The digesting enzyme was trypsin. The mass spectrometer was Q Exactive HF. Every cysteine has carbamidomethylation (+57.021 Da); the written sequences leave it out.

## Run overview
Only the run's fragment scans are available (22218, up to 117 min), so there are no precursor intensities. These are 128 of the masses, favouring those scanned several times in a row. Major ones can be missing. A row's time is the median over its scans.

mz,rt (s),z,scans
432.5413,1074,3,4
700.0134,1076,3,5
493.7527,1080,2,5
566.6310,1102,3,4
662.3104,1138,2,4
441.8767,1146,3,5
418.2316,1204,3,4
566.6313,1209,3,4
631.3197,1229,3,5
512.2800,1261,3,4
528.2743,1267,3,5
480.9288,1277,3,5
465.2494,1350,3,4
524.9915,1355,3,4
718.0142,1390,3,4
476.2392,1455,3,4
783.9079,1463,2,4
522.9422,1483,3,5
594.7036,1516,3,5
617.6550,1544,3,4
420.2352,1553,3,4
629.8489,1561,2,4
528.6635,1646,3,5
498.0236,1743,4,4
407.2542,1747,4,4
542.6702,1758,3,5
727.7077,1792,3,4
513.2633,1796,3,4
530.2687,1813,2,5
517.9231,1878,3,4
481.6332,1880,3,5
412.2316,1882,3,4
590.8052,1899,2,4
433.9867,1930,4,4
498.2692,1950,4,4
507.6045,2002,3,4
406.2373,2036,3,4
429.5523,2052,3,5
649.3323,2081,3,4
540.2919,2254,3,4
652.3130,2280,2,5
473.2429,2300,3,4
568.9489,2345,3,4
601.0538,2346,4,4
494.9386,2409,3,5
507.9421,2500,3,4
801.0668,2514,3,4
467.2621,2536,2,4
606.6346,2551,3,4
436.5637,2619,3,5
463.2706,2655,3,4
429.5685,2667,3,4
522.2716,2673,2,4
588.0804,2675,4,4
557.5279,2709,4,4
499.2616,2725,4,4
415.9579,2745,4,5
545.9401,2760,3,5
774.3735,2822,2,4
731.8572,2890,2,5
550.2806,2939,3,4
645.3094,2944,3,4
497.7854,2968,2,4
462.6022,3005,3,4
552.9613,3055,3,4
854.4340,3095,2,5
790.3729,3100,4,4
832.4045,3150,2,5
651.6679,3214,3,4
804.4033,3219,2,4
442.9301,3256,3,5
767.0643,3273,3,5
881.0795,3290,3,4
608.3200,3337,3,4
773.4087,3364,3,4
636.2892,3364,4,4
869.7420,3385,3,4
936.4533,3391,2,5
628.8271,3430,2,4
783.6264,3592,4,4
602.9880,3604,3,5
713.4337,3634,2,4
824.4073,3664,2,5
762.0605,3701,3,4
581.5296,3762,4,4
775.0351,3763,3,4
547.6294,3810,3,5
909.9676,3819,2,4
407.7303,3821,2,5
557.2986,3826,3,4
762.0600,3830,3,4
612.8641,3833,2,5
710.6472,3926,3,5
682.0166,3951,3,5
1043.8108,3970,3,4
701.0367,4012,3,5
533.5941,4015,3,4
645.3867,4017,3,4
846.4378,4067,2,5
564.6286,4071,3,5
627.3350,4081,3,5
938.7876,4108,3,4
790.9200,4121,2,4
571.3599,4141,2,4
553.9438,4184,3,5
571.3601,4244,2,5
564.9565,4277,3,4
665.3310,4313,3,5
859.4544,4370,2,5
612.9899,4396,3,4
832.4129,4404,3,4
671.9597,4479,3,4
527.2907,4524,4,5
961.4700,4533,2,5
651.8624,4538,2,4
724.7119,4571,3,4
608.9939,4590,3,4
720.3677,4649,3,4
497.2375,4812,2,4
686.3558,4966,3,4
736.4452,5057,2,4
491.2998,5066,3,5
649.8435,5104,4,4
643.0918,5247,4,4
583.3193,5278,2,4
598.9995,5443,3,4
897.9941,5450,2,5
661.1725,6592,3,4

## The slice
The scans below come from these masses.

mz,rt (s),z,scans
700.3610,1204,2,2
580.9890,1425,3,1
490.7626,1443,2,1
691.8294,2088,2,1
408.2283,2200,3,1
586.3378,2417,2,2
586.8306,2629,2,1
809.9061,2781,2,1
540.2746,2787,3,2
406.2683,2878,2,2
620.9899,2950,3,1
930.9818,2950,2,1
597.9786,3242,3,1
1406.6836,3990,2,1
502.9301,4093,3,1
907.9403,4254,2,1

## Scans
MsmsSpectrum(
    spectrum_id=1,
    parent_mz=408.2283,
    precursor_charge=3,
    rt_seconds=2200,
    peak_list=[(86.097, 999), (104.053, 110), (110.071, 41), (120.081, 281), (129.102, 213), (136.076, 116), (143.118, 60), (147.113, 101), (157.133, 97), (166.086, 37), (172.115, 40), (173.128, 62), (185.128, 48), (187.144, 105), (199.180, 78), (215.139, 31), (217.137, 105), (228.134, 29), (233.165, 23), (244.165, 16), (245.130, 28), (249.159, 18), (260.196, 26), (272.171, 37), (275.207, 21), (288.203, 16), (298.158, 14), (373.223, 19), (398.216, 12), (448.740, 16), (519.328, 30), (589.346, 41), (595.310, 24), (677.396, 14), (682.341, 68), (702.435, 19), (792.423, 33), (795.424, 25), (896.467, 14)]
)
Fragment matches:
mz,ion
272.171,y2 +PR
595.310,y4 +WH
298.158,y4++
682.341,y5 +S
795.424,y6 +I
398.216,y6++
896.467,y7 +T
448.740,y7++
228.134,b3 +GGI
187.144,int(TI-CO)
215.139,int(TI)
86.097,Imm-L/I
110.071,Imm-H
Best hit: GGIVTISWHPR
Chance of being right: 99%
Alternative assignments: n/a

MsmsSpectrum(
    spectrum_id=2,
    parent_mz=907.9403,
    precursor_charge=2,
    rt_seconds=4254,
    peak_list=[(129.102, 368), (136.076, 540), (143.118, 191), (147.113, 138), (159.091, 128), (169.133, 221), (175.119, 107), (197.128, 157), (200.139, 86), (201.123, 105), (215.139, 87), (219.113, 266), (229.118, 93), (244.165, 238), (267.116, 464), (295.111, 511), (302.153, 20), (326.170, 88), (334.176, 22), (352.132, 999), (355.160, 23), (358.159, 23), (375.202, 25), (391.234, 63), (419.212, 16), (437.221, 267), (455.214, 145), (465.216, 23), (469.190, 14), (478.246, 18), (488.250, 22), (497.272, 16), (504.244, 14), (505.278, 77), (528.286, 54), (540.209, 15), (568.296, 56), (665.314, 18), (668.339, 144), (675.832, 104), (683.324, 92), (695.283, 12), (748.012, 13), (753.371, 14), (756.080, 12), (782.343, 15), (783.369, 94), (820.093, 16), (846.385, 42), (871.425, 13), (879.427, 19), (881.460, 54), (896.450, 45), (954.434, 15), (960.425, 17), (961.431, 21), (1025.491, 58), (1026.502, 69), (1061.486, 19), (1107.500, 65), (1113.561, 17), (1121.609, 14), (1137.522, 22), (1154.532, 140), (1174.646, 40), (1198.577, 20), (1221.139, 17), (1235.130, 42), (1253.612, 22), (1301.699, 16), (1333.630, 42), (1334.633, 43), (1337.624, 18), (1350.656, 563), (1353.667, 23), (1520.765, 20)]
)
Fragment matches:
mz,ion
147.113,y1 +K
244.165,y2 +P
391.234,y3 +F
505.278,y4 +N
668.339,y5 +Y
783.369,y6 +D
896.450,y7 +I
1025.491,y8 +E
1154.532,y9 +E
1253.612,y10 +V
1350.656,y11 +P
675.832,y11++
1520.765,y13 +GI
295.111,b2 +YM
352.132,b3 +G
465.216,b4 +I
129.102,y1-H2O
488.250,y4-NH3
879.427,y7-NH3
504.244,y8-H2O++
1333.630,y11-NH3
267.116,a2
437.221,a4
169.133,int(PV-CO)
197.128,int(PV)
201.123,int(VE-CO)
229.118,int(VE)
302.153,int(MGI)
326.170,int(PVE)
358.159,int(VEE)
455.214,int(PVEE)
540.209,int(DYNF)
568.296,int(PVEEI)
683.324,int(PVEEID)
136.076,Imm-Y
1026.502,y8 iso1
1334.633,y11-NH3 iso1
Best hit: YMGIPVEEIDYNFPK
Chance of being right: 99%
Alternative assignments: n/a

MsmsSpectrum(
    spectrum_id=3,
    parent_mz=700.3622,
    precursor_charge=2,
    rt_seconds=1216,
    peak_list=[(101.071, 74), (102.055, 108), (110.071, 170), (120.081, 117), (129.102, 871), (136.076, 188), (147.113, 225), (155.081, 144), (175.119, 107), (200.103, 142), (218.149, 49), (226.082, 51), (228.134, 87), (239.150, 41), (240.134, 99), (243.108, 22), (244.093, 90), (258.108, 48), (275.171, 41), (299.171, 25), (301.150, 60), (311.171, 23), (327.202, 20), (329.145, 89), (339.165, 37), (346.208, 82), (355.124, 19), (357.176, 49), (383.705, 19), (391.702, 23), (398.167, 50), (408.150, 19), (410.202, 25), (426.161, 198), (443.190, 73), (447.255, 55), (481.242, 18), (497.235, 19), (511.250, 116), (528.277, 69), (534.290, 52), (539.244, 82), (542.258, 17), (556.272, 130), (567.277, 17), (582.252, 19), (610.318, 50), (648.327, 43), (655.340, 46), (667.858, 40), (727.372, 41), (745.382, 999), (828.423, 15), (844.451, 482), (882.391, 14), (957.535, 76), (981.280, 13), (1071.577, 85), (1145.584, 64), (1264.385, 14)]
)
Fragment matches:
mz,ion
147.113,y1 +K
218.149,y2 +A
346.208,y4 +GA
447.255,y5 +T
534.290,y6 +S
648.327,y7 +N
745.382,y8 +P
844.451,y9 +V
957.535,y10 +I
1071.577,y11 +N
200.103,b3 +AGA
329.145,b4 +Q[+0.9840]
443.190,b5 +N
556.272,b6 +I
655.340,b7 +V
129.102,y1-H2O
727.372,y8-H2O
426.161,b5-NH3
539.244,b6-NH3
101.071,a2
301.150,a4
528.277,a6
228.134,int(NI)
244.093,int(Q[+0.9840]N)
258.108,int(GAQ[+0.9840])
311.171,int(VPN)
327.202,int(NIV)
357.176,int(Q[+0.9840]NI)
Best hit: AGAQ[+0.9840]NIVPNSTGAAK
Chance of being right: 99%
Alternative assignments: n/a

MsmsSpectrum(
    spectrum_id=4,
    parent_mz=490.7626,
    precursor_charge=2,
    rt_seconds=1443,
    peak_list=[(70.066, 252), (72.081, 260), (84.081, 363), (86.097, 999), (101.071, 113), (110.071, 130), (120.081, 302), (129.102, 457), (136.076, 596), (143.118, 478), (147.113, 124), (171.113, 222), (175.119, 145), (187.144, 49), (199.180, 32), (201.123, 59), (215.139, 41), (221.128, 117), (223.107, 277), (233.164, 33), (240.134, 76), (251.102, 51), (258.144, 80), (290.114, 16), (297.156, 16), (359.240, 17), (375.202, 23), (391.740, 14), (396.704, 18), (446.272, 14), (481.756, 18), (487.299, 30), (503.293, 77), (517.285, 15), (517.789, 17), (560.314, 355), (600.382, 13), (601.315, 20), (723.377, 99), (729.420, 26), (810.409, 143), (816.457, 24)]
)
Fragment matches: no assignments
Best hit: no peptide assigned

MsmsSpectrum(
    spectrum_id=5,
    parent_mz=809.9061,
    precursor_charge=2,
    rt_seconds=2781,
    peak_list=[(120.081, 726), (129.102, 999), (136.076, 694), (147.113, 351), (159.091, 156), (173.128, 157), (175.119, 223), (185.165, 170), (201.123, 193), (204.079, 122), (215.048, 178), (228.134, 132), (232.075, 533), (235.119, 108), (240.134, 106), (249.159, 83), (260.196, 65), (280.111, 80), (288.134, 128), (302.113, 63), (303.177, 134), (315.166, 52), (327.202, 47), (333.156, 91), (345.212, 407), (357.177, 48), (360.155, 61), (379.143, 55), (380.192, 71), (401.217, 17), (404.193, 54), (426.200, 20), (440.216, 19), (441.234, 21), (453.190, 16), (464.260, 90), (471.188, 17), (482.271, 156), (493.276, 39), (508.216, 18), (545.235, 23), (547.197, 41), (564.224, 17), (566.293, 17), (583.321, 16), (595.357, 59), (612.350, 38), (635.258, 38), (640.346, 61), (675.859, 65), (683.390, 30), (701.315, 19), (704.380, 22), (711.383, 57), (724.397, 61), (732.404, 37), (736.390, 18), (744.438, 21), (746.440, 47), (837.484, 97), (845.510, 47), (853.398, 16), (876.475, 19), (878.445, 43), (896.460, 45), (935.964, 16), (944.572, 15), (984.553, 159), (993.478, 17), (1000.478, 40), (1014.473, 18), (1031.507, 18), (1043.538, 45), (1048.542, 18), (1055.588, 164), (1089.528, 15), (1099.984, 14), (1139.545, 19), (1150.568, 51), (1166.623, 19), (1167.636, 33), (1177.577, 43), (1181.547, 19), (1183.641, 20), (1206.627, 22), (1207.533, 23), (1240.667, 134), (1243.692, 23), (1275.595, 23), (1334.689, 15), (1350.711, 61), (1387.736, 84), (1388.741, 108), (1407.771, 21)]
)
Fragment matches:
mz,ion
147.113,y1 +K
345.212,y3 +PT
482.271,y4 +H
595.357,y5 +L
724.397,y6 +E
837.484,y7 +L
984.553,y8 +F
1055.588,y9 +A
1183.641,y10 +Q
1240.667,y11 +G
1387.736,y12 +F
232.075,b2 +AC
379.143,b3 +F
564.224,b5 +GQ
635.258,b6 +A
129.102,y1-H2O
327.202,y3-H2O
464.260,y4-H2O
1166.623,y10-NH3
583.321,y10-H2O++
547.197,b5-NH3
204.079,a2
333.156,int(FGQ)
380.192,int(ELH)
404.193,int(FGQA)
493.276,int(LELH)
120.081,Imm-F
1388.741,y12 iso1
Best hit: ACFGQAFLELHPTK
Chance of being right: 99%
Alternative assignments: n/a

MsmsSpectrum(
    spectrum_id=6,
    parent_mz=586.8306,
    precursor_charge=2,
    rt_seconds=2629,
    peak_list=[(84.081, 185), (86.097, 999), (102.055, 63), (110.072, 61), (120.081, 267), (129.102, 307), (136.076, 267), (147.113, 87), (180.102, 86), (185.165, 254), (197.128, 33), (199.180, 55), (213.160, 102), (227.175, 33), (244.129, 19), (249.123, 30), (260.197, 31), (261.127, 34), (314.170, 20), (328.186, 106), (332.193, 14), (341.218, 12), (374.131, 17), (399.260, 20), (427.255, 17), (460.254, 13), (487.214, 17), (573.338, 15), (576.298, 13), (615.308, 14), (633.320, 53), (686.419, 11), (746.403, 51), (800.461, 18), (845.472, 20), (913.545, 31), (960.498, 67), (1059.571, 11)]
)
Fragment matches:
mz,ion
576.298,y6
633.320,y7 +G
746.403,y8 +L
845.472,y9 +V
960.498,y10 +N[+0.9840]
1059.571,y11 +V
213.160,b2 +IV
328.186,b3 +N[+0.9840]
427.255,b4 +V
615.308,y7-H2O
185.165,a2
399.260,a4
314.170,int(VN[+0.9840]V)
84.081,Imm-K-NH3
86.097,Imm-L/I
Best hit: IVN[+0.9840]VLGSDGKLG
Chance of being right: 99%
Alternative assignments: n/a

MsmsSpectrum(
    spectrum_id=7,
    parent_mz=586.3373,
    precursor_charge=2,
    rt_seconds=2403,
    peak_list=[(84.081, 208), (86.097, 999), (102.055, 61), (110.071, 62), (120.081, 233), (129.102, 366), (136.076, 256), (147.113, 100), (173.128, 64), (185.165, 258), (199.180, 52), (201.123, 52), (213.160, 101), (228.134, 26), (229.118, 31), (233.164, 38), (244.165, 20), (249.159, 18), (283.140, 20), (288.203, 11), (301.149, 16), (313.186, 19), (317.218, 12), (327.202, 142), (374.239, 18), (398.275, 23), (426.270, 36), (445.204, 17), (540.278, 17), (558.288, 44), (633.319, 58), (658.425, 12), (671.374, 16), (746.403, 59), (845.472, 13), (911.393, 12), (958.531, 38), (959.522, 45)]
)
Against scan 6, this peptide measures about 0.99 Da lighter. The peaks in common include that scan's b2, y7, y8 and y9. Moved by the same mass: that scan's b3 to 327.202, b4 to 426.270, y10 to 959.522.
Fragment matches:
mz,ion
317.218,y3 +KLG
374.239,y4 +G
633.319,y7 +GSD
746.403,y8 +L
845.472,y9 +V
959.522,y10 +N
213.160,b2 +IV
327.202,b3 +N
426.270,b4 +V
558.288,y6-H2O
185.165,a2
398.275,a4
301.149,int(DGK)
313.186,int(VNV)
84.081,Imm-K-NH3
86.097,Imm-L/I
Best hit: IVNVLGSDGKLG
Chance of being right: 99%
Alternative assignments: n/a

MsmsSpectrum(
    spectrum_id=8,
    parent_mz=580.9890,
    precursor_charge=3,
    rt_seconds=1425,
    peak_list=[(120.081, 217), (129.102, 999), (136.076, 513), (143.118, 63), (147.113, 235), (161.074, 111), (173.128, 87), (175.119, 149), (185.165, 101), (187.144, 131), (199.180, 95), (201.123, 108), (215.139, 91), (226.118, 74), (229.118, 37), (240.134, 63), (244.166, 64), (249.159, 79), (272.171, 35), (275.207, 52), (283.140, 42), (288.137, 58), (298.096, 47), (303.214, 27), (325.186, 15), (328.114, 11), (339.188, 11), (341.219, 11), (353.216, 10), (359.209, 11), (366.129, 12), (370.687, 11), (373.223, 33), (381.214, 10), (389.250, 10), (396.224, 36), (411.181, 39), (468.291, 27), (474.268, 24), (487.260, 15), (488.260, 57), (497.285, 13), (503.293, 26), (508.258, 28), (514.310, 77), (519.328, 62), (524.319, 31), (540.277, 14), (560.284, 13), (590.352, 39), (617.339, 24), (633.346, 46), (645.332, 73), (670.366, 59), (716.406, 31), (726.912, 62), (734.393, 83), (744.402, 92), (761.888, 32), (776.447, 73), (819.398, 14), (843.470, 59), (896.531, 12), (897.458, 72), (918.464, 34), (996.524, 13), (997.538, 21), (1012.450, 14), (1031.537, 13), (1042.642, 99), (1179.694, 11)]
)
Fragment matches: no assignments
Best hit: no peptide assigned

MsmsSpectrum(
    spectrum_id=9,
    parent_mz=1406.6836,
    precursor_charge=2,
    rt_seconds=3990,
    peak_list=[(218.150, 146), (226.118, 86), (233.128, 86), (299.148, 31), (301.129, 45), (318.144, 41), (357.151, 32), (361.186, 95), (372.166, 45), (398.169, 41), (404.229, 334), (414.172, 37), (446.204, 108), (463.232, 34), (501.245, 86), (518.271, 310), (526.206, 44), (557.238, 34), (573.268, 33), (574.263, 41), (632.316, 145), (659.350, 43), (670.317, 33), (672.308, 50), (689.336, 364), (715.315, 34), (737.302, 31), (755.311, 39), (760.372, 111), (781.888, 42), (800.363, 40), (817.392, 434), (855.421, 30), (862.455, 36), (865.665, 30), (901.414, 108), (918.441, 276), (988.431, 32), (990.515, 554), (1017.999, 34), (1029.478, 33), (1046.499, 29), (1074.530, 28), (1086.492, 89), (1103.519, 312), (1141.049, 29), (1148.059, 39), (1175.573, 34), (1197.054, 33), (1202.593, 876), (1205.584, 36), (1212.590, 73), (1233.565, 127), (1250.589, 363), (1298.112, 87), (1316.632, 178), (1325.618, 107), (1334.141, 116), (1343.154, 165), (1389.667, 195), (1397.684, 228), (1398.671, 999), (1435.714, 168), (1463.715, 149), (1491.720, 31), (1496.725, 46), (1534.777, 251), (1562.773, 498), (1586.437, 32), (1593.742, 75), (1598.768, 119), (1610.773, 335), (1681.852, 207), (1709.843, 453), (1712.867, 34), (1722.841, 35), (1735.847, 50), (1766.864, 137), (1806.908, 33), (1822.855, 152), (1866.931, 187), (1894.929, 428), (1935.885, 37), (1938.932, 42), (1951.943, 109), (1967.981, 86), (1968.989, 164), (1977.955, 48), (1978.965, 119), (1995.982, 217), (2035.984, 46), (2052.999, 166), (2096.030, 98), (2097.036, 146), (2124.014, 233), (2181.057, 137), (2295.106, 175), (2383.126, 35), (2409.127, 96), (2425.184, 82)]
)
Fragment matches: no assignments
Best hit: unassigned

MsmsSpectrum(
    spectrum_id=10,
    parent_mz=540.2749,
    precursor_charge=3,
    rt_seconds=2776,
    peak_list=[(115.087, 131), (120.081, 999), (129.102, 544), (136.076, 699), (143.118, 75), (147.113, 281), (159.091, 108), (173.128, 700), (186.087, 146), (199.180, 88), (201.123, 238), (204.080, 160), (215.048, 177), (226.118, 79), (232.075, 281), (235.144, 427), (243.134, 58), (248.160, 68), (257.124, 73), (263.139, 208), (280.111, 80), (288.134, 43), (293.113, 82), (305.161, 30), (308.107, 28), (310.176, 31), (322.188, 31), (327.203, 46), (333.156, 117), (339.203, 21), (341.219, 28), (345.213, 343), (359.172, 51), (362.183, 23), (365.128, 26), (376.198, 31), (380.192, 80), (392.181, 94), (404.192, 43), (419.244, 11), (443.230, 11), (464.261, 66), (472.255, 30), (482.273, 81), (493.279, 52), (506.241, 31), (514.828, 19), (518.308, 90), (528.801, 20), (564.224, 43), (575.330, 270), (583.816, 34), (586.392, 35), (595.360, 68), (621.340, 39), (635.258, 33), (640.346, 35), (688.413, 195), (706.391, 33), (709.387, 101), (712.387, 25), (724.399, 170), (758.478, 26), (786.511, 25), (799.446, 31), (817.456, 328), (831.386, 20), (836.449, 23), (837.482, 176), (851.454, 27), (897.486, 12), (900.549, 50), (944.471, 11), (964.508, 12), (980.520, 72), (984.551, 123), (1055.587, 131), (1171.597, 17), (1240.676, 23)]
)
The same neutral mass as scan 5, at another charge and at about the same time. The peaks in common include scan 5's y3, y4, y5, y6, y7, y8, y9 and y11.
Fragment matches:
mz,ion
147.113,y1 +K
248.160,y2 +T
345.213,y3 +P
482.273,y4 +H
595.360,y5 +L
724.399,y6 +E
837.482,y7 +L
419.244,y7++
984.551,y8 +F
1055.587,y9 +A
1240.676,y11 +GQ
232.075,b2 +AC
564.224,b5 +FGQ
635.258,b6 +A
129.102,y1-H2O
327.203,y3-H2O
464.261,y4-H2O
706.391,y6-H2O
583.816,y10-NH3++
204.080,a2
257.124,int(GQA)
333.156,int(FGQ)
362.183,int(ELH-H2O)
365.128,int(CFG)
380.192,int(ELH)
404.192,int(FGQA)
493.279,int(LELH)
120.081,Imm-F
Best hit: ACFGQAFLELHPTK
Chance of being right: 99%
Alternative assignments: n/a

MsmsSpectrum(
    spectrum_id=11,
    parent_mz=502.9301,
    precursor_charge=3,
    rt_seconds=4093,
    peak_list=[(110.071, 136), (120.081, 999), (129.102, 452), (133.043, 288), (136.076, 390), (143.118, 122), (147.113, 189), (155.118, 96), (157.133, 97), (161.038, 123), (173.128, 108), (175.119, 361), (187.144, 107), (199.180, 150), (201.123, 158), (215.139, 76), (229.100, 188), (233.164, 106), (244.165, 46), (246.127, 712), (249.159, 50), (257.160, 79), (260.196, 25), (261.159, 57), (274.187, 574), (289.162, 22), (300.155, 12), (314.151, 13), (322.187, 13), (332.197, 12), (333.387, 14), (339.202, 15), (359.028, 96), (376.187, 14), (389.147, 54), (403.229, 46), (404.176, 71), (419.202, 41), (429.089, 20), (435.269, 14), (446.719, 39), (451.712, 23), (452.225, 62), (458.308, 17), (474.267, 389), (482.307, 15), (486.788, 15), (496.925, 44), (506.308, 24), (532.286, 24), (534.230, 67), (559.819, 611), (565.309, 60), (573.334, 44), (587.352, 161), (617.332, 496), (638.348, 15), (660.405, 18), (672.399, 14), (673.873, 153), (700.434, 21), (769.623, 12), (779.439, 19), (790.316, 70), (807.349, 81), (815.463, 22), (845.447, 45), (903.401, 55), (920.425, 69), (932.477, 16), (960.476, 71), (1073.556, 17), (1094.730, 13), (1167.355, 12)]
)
Fragment matches:
mz,ion
175.119,y1 +R
274.187,y2 +V
403.229,y3 +E
474.267,y4 +A
587.352,y5 +I
700.434,y6 +L
815.463,y7 +D
559.819,y9++ +FR
617.332,y10++ +D
673.873,y11++ +L
389.147,b3 +CLD
807.349,b6 +FRD
404.176,b6++
920.425,b7 +L
257.160,y2-NH3
790.316,b6-NH3
903.401,b7-NH3
451.712,b7-H2O++
133.043,a1
246.127,a2
496.925,precursor-H2O+++
300.155,int(AEV)
376.187,int(LDF)
419.202,int(DFR)
532.286,int(LDFR)
534.230,int(DFRD)
120.081,Imm-F
Best hit: CLDFRDLIAEVR
Chance of being right: 99%
Alternative assignments: n/a

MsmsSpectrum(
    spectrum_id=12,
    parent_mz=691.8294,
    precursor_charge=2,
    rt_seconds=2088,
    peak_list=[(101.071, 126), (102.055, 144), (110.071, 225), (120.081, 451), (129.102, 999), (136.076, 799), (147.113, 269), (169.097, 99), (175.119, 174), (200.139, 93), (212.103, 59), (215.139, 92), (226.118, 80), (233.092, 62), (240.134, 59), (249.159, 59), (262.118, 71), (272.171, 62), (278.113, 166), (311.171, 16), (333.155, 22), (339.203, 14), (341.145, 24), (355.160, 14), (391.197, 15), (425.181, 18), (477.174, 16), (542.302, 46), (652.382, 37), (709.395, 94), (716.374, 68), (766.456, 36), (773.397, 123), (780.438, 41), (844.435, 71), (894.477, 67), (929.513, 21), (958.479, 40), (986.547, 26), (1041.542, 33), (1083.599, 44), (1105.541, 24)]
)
Fragment matches:
mz,ion
175.119,y1 +R
272.171,y2 +P
716.374,y6
773.397,y7 +G
844.435,y8 +A
958.479,y9 +N
1105.541,y10 +F
278.113,b2 +YN
425.181,b3 +F
652.382,y6-CH4SO
709.395,y7-CH4SO
780.438,y8-CH4SO
894.477,y9-CH4SO
1041.542,y10-CH4SO
226.118,int(AGP)
333.155,int(FNA)
120.081,Imm-F
136.076,Imm-Y
Best hit: YNFNAGPSM[+15.9949]LPR
Chance of being right: 99%
Alternative assignments: n/a

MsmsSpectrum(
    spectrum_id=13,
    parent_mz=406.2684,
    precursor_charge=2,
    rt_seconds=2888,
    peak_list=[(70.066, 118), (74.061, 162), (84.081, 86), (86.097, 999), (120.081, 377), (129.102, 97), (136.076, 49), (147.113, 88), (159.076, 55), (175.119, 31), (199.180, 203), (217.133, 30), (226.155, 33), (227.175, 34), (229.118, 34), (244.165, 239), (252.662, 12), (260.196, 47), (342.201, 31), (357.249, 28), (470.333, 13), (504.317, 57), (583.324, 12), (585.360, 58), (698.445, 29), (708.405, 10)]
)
Fragment matches:
mz,ion
147.113,y1 +K
244.165,y2 +P
357.249,y3 +L
470.333,y4 +I
585.360,y5 +D
698.445,y6 +L
227.175,b2 +LL
342.201,b3 +D
129.102,y1-H2O
226.155,y2-H2O
199.180,a2
229.118,int(LD)
70.066,Imm-P
84.081,Imm-K-NH3
86.097,Imm-L/I
Best hit: LLDILPK
Chance of being right: 15%
Alternative assignments: ILDLLPK (confidence 15%); IIDLLPK (confidence 15%); LLDLLPK (confidence 15%)

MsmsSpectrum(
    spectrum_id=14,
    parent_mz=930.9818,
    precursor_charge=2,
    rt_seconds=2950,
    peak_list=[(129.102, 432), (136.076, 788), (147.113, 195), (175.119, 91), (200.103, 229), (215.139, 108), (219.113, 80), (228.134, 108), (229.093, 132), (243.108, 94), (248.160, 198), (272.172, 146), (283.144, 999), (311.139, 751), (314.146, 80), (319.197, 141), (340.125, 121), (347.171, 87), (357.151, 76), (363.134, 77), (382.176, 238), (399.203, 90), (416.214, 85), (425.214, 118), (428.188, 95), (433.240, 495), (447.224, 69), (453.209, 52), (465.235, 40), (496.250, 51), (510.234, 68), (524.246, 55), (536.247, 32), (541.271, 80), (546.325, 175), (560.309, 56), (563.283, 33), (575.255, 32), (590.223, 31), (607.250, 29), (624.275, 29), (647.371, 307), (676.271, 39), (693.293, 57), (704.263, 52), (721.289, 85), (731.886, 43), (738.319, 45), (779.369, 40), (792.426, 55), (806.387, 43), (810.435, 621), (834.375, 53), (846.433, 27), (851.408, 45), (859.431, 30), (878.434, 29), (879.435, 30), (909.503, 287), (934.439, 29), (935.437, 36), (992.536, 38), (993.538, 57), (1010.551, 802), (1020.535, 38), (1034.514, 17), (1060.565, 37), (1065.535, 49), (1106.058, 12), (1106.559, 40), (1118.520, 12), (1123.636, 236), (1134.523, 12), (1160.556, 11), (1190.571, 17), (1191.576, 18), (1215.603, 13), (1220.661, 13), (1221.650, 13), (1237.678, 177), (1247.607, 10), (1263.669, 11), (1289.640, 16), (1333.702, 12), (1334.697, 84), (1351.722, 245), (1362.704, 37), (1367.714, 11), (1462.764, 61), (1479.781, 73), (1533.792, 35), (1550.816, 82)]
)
Fragment matches:
mz,ion
147.113,y1 +K
248.160,y2 +T
319.197,y3 +A
433.240,y4 +N
546.325,y5 +I
647.371,y6 +T
810.435,y7 +Y
909.503,y8 +V
1010.551,y9 +T
1123.636,y10 +I
1237.678,y11 +N
1351.722,y12 +N
1479.781,y13 +Q
1550.816,y14 +A
311.139,b2 +YF
382.176,b3 +A
510.234,b4 +Q
624.275,b5 +N
738.319,b6 +N
851.408,b7 +I
129.102,y1-H2O
416.214,y4-NH3
792.426,y7-H2O
992.536,y9-H2O
1220.661,y11-NH3
1333.702,y12-H2O
1334.697,y12-NH3
1462.764,y13-NH3
731.886,y13-NH3++
1533.792,y14-NH3
607.250,b5-NH3
721.289,b6-NH3
834.375,b7-NH3
934.439,b8-H2O
283.144,a2
200.103,int(AQ)
215.139,int(IT)
219.113,int(FA)
228.134,int(NI)
229.093,int(NN)
243.108,int(QN)
314.146,int(AQN)
347.171,int(FAQ)
357.151,int(QNN)
428.188,int(AQNN)
465.235,int(TVYT)
136.076,Imm-Y
Best hit: YFAQNNITVYTINATK
Chance of being right: 99%
Alternative assignments: n/a

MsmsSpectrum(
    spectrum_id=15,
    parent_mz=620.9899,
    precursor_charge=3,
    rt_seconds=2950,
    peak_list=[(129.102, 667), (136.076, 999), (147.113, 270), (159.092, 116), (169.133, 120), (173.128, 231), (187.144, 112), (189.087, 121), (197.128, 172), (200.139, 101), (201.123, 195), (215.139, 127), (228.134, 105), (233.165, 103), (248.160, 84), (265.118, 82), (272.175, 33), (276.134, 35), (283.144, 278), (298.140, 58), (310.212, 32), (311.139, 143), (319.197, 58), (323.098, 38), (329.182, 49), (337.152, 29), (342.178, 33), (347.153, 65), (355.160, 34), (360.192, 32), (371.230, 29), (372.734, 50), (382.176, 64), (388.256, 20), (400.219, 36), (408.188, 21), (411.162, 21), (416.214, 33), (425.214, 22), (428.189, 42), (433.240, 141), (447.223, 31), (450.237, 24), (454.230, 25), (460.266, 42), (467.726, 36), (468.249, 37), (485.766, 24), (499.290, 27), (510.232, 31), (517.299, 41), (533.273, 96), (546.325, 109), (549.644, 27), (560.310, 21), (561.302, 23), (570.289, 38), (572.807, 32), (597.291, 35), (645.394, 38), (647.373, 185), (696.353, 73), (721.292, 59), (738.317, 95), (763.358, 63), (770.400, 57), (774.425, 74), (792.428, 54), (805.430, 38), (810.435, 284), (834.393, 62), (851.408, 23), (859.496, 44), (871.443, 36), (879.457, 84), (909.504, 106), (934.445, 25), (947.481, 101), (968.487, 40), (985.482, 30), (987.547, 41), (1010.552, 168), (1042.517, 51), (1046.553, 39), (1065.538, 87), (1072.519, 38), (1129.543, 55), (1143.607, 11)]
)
Same neutral mass as scan 14, at another charge and at about the same time. Shared peaks include that scan's y2, y3, y4, y5, y6, y7, y8 and y9.
Fragment matches:
mz,ion
147.113,y1 +K
248.160,y2 +T
319.197,y3 +A
433.240,y4 +N
546.325,y5 +I
647.373,y6 +T
810.435,y7 +Y
909.504,y8 +V
1010.552,y9 +T
311.139,b2 +YF
382.176,b3 +A
510.232,b4 +Q
738.317,b6 +NN
851.408,b7 +I
129.102,y1-H2O
416.214,y4-NH3
792.428,y7-H2O
721.292,b6-NH3
934.445,b8-H2O
283.144,a2
173.128,int(TV-CO)
187.144,int(IT-CO)
197.128,int(IT-H2O)
200.139,int(NI-CO)
201.123,int(TV)
215.139,int(IT)
228.134,int(NI)
265.118,int(YT)
329.182,int(NIT)
342.178,int(NNI)
400.219,int(TINA)
428.189,int(AQNN)
136.076,Imm-Y
Best hit: YFAQNNITVYTINATK
Chance of being right: 99%
Alternative assignments: n/a

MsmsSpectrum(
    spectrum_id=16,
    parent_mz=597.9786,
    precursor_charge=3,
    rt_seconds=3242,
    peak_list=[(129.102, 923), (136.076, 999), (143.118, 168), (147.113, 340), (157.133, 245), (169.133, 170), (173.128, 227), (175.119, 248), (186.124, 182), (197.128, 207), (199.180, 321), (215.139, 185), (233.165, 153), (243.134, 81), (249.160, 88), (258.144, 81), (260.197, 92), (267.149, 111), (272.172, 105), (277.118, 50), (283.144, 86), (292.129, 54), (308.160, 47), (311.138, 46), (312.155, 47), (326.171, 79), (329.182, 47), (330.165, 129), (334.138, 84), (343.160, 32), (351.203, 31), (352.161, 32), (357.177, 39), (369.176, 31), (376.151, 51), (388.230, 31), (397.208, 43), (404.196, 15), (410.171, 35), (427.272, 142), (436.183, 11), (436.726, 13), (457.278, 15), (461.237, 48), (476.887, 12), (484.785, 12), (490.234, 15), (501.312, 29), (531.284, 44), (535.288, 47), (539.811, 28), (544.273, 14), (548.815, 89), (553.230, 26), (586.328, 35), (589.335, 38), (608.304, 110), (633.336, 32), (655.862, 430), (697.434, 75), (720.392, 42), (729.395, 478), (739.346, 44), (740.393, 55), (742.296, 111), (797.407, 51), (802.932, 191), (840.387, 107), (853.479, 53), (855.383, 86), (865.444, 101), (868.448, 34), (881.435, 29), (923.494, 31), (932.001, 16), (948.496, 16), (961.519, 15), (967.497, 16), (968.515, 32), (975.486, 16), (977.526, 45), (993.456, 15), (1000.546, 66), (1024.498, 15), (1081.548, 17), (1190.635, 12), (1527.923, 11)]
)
Fragment matches:
mz,ion
175.119,y1 +R
388.230,y4 +VGG
501.312,y5 +I
697.434,y7 +PV
427.272,y8++ +R
484.785,y9++ +D
548.815,y10++ +Q
655.862,y12++ +DV
729.395,y13++ +F
802.932,y14++ +F
334.138,b3 +DAF
539.811,y10-H2O++
720.392,y13-H2O++
343.160,int(DVQ)
410.171,int(FFD)
Best hit: DAFFDVQDRPVIVGGR selected as M+1
Chance of being right: 85%
Alternative assignments: n/a

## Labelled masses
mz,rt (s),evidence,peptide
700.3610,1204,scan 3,AGAQ[+0.9840]NIVPNSTGAAK
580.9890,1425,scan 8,unknown
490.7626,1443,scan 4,unknown
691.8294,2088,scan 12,YNFNAGPSM[+15.9949]LPR
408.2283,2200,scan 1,GGIVTISWHPR
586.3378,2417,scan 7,IVNVLGSDGKLG
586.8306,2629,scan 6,IVN[+0.9840]VLGSDGKLG
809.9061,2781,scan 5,ACFGQAFLELHPTK
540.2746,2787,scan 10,ACFGQAFLELHPTK
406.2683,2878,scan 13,LLDILPK (only a guess)
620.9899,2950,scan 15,YFAQNNITVYTINATK
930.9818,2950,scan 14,YFAQNNITVYTINATK
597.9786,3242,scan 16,DAFFDVQDRPVIVGGR selected as M+1
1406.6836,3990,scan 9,unknown
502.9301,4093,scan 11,CLDFRDLIAEVR
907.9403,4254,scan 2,YMGIPVEEIDYNFPK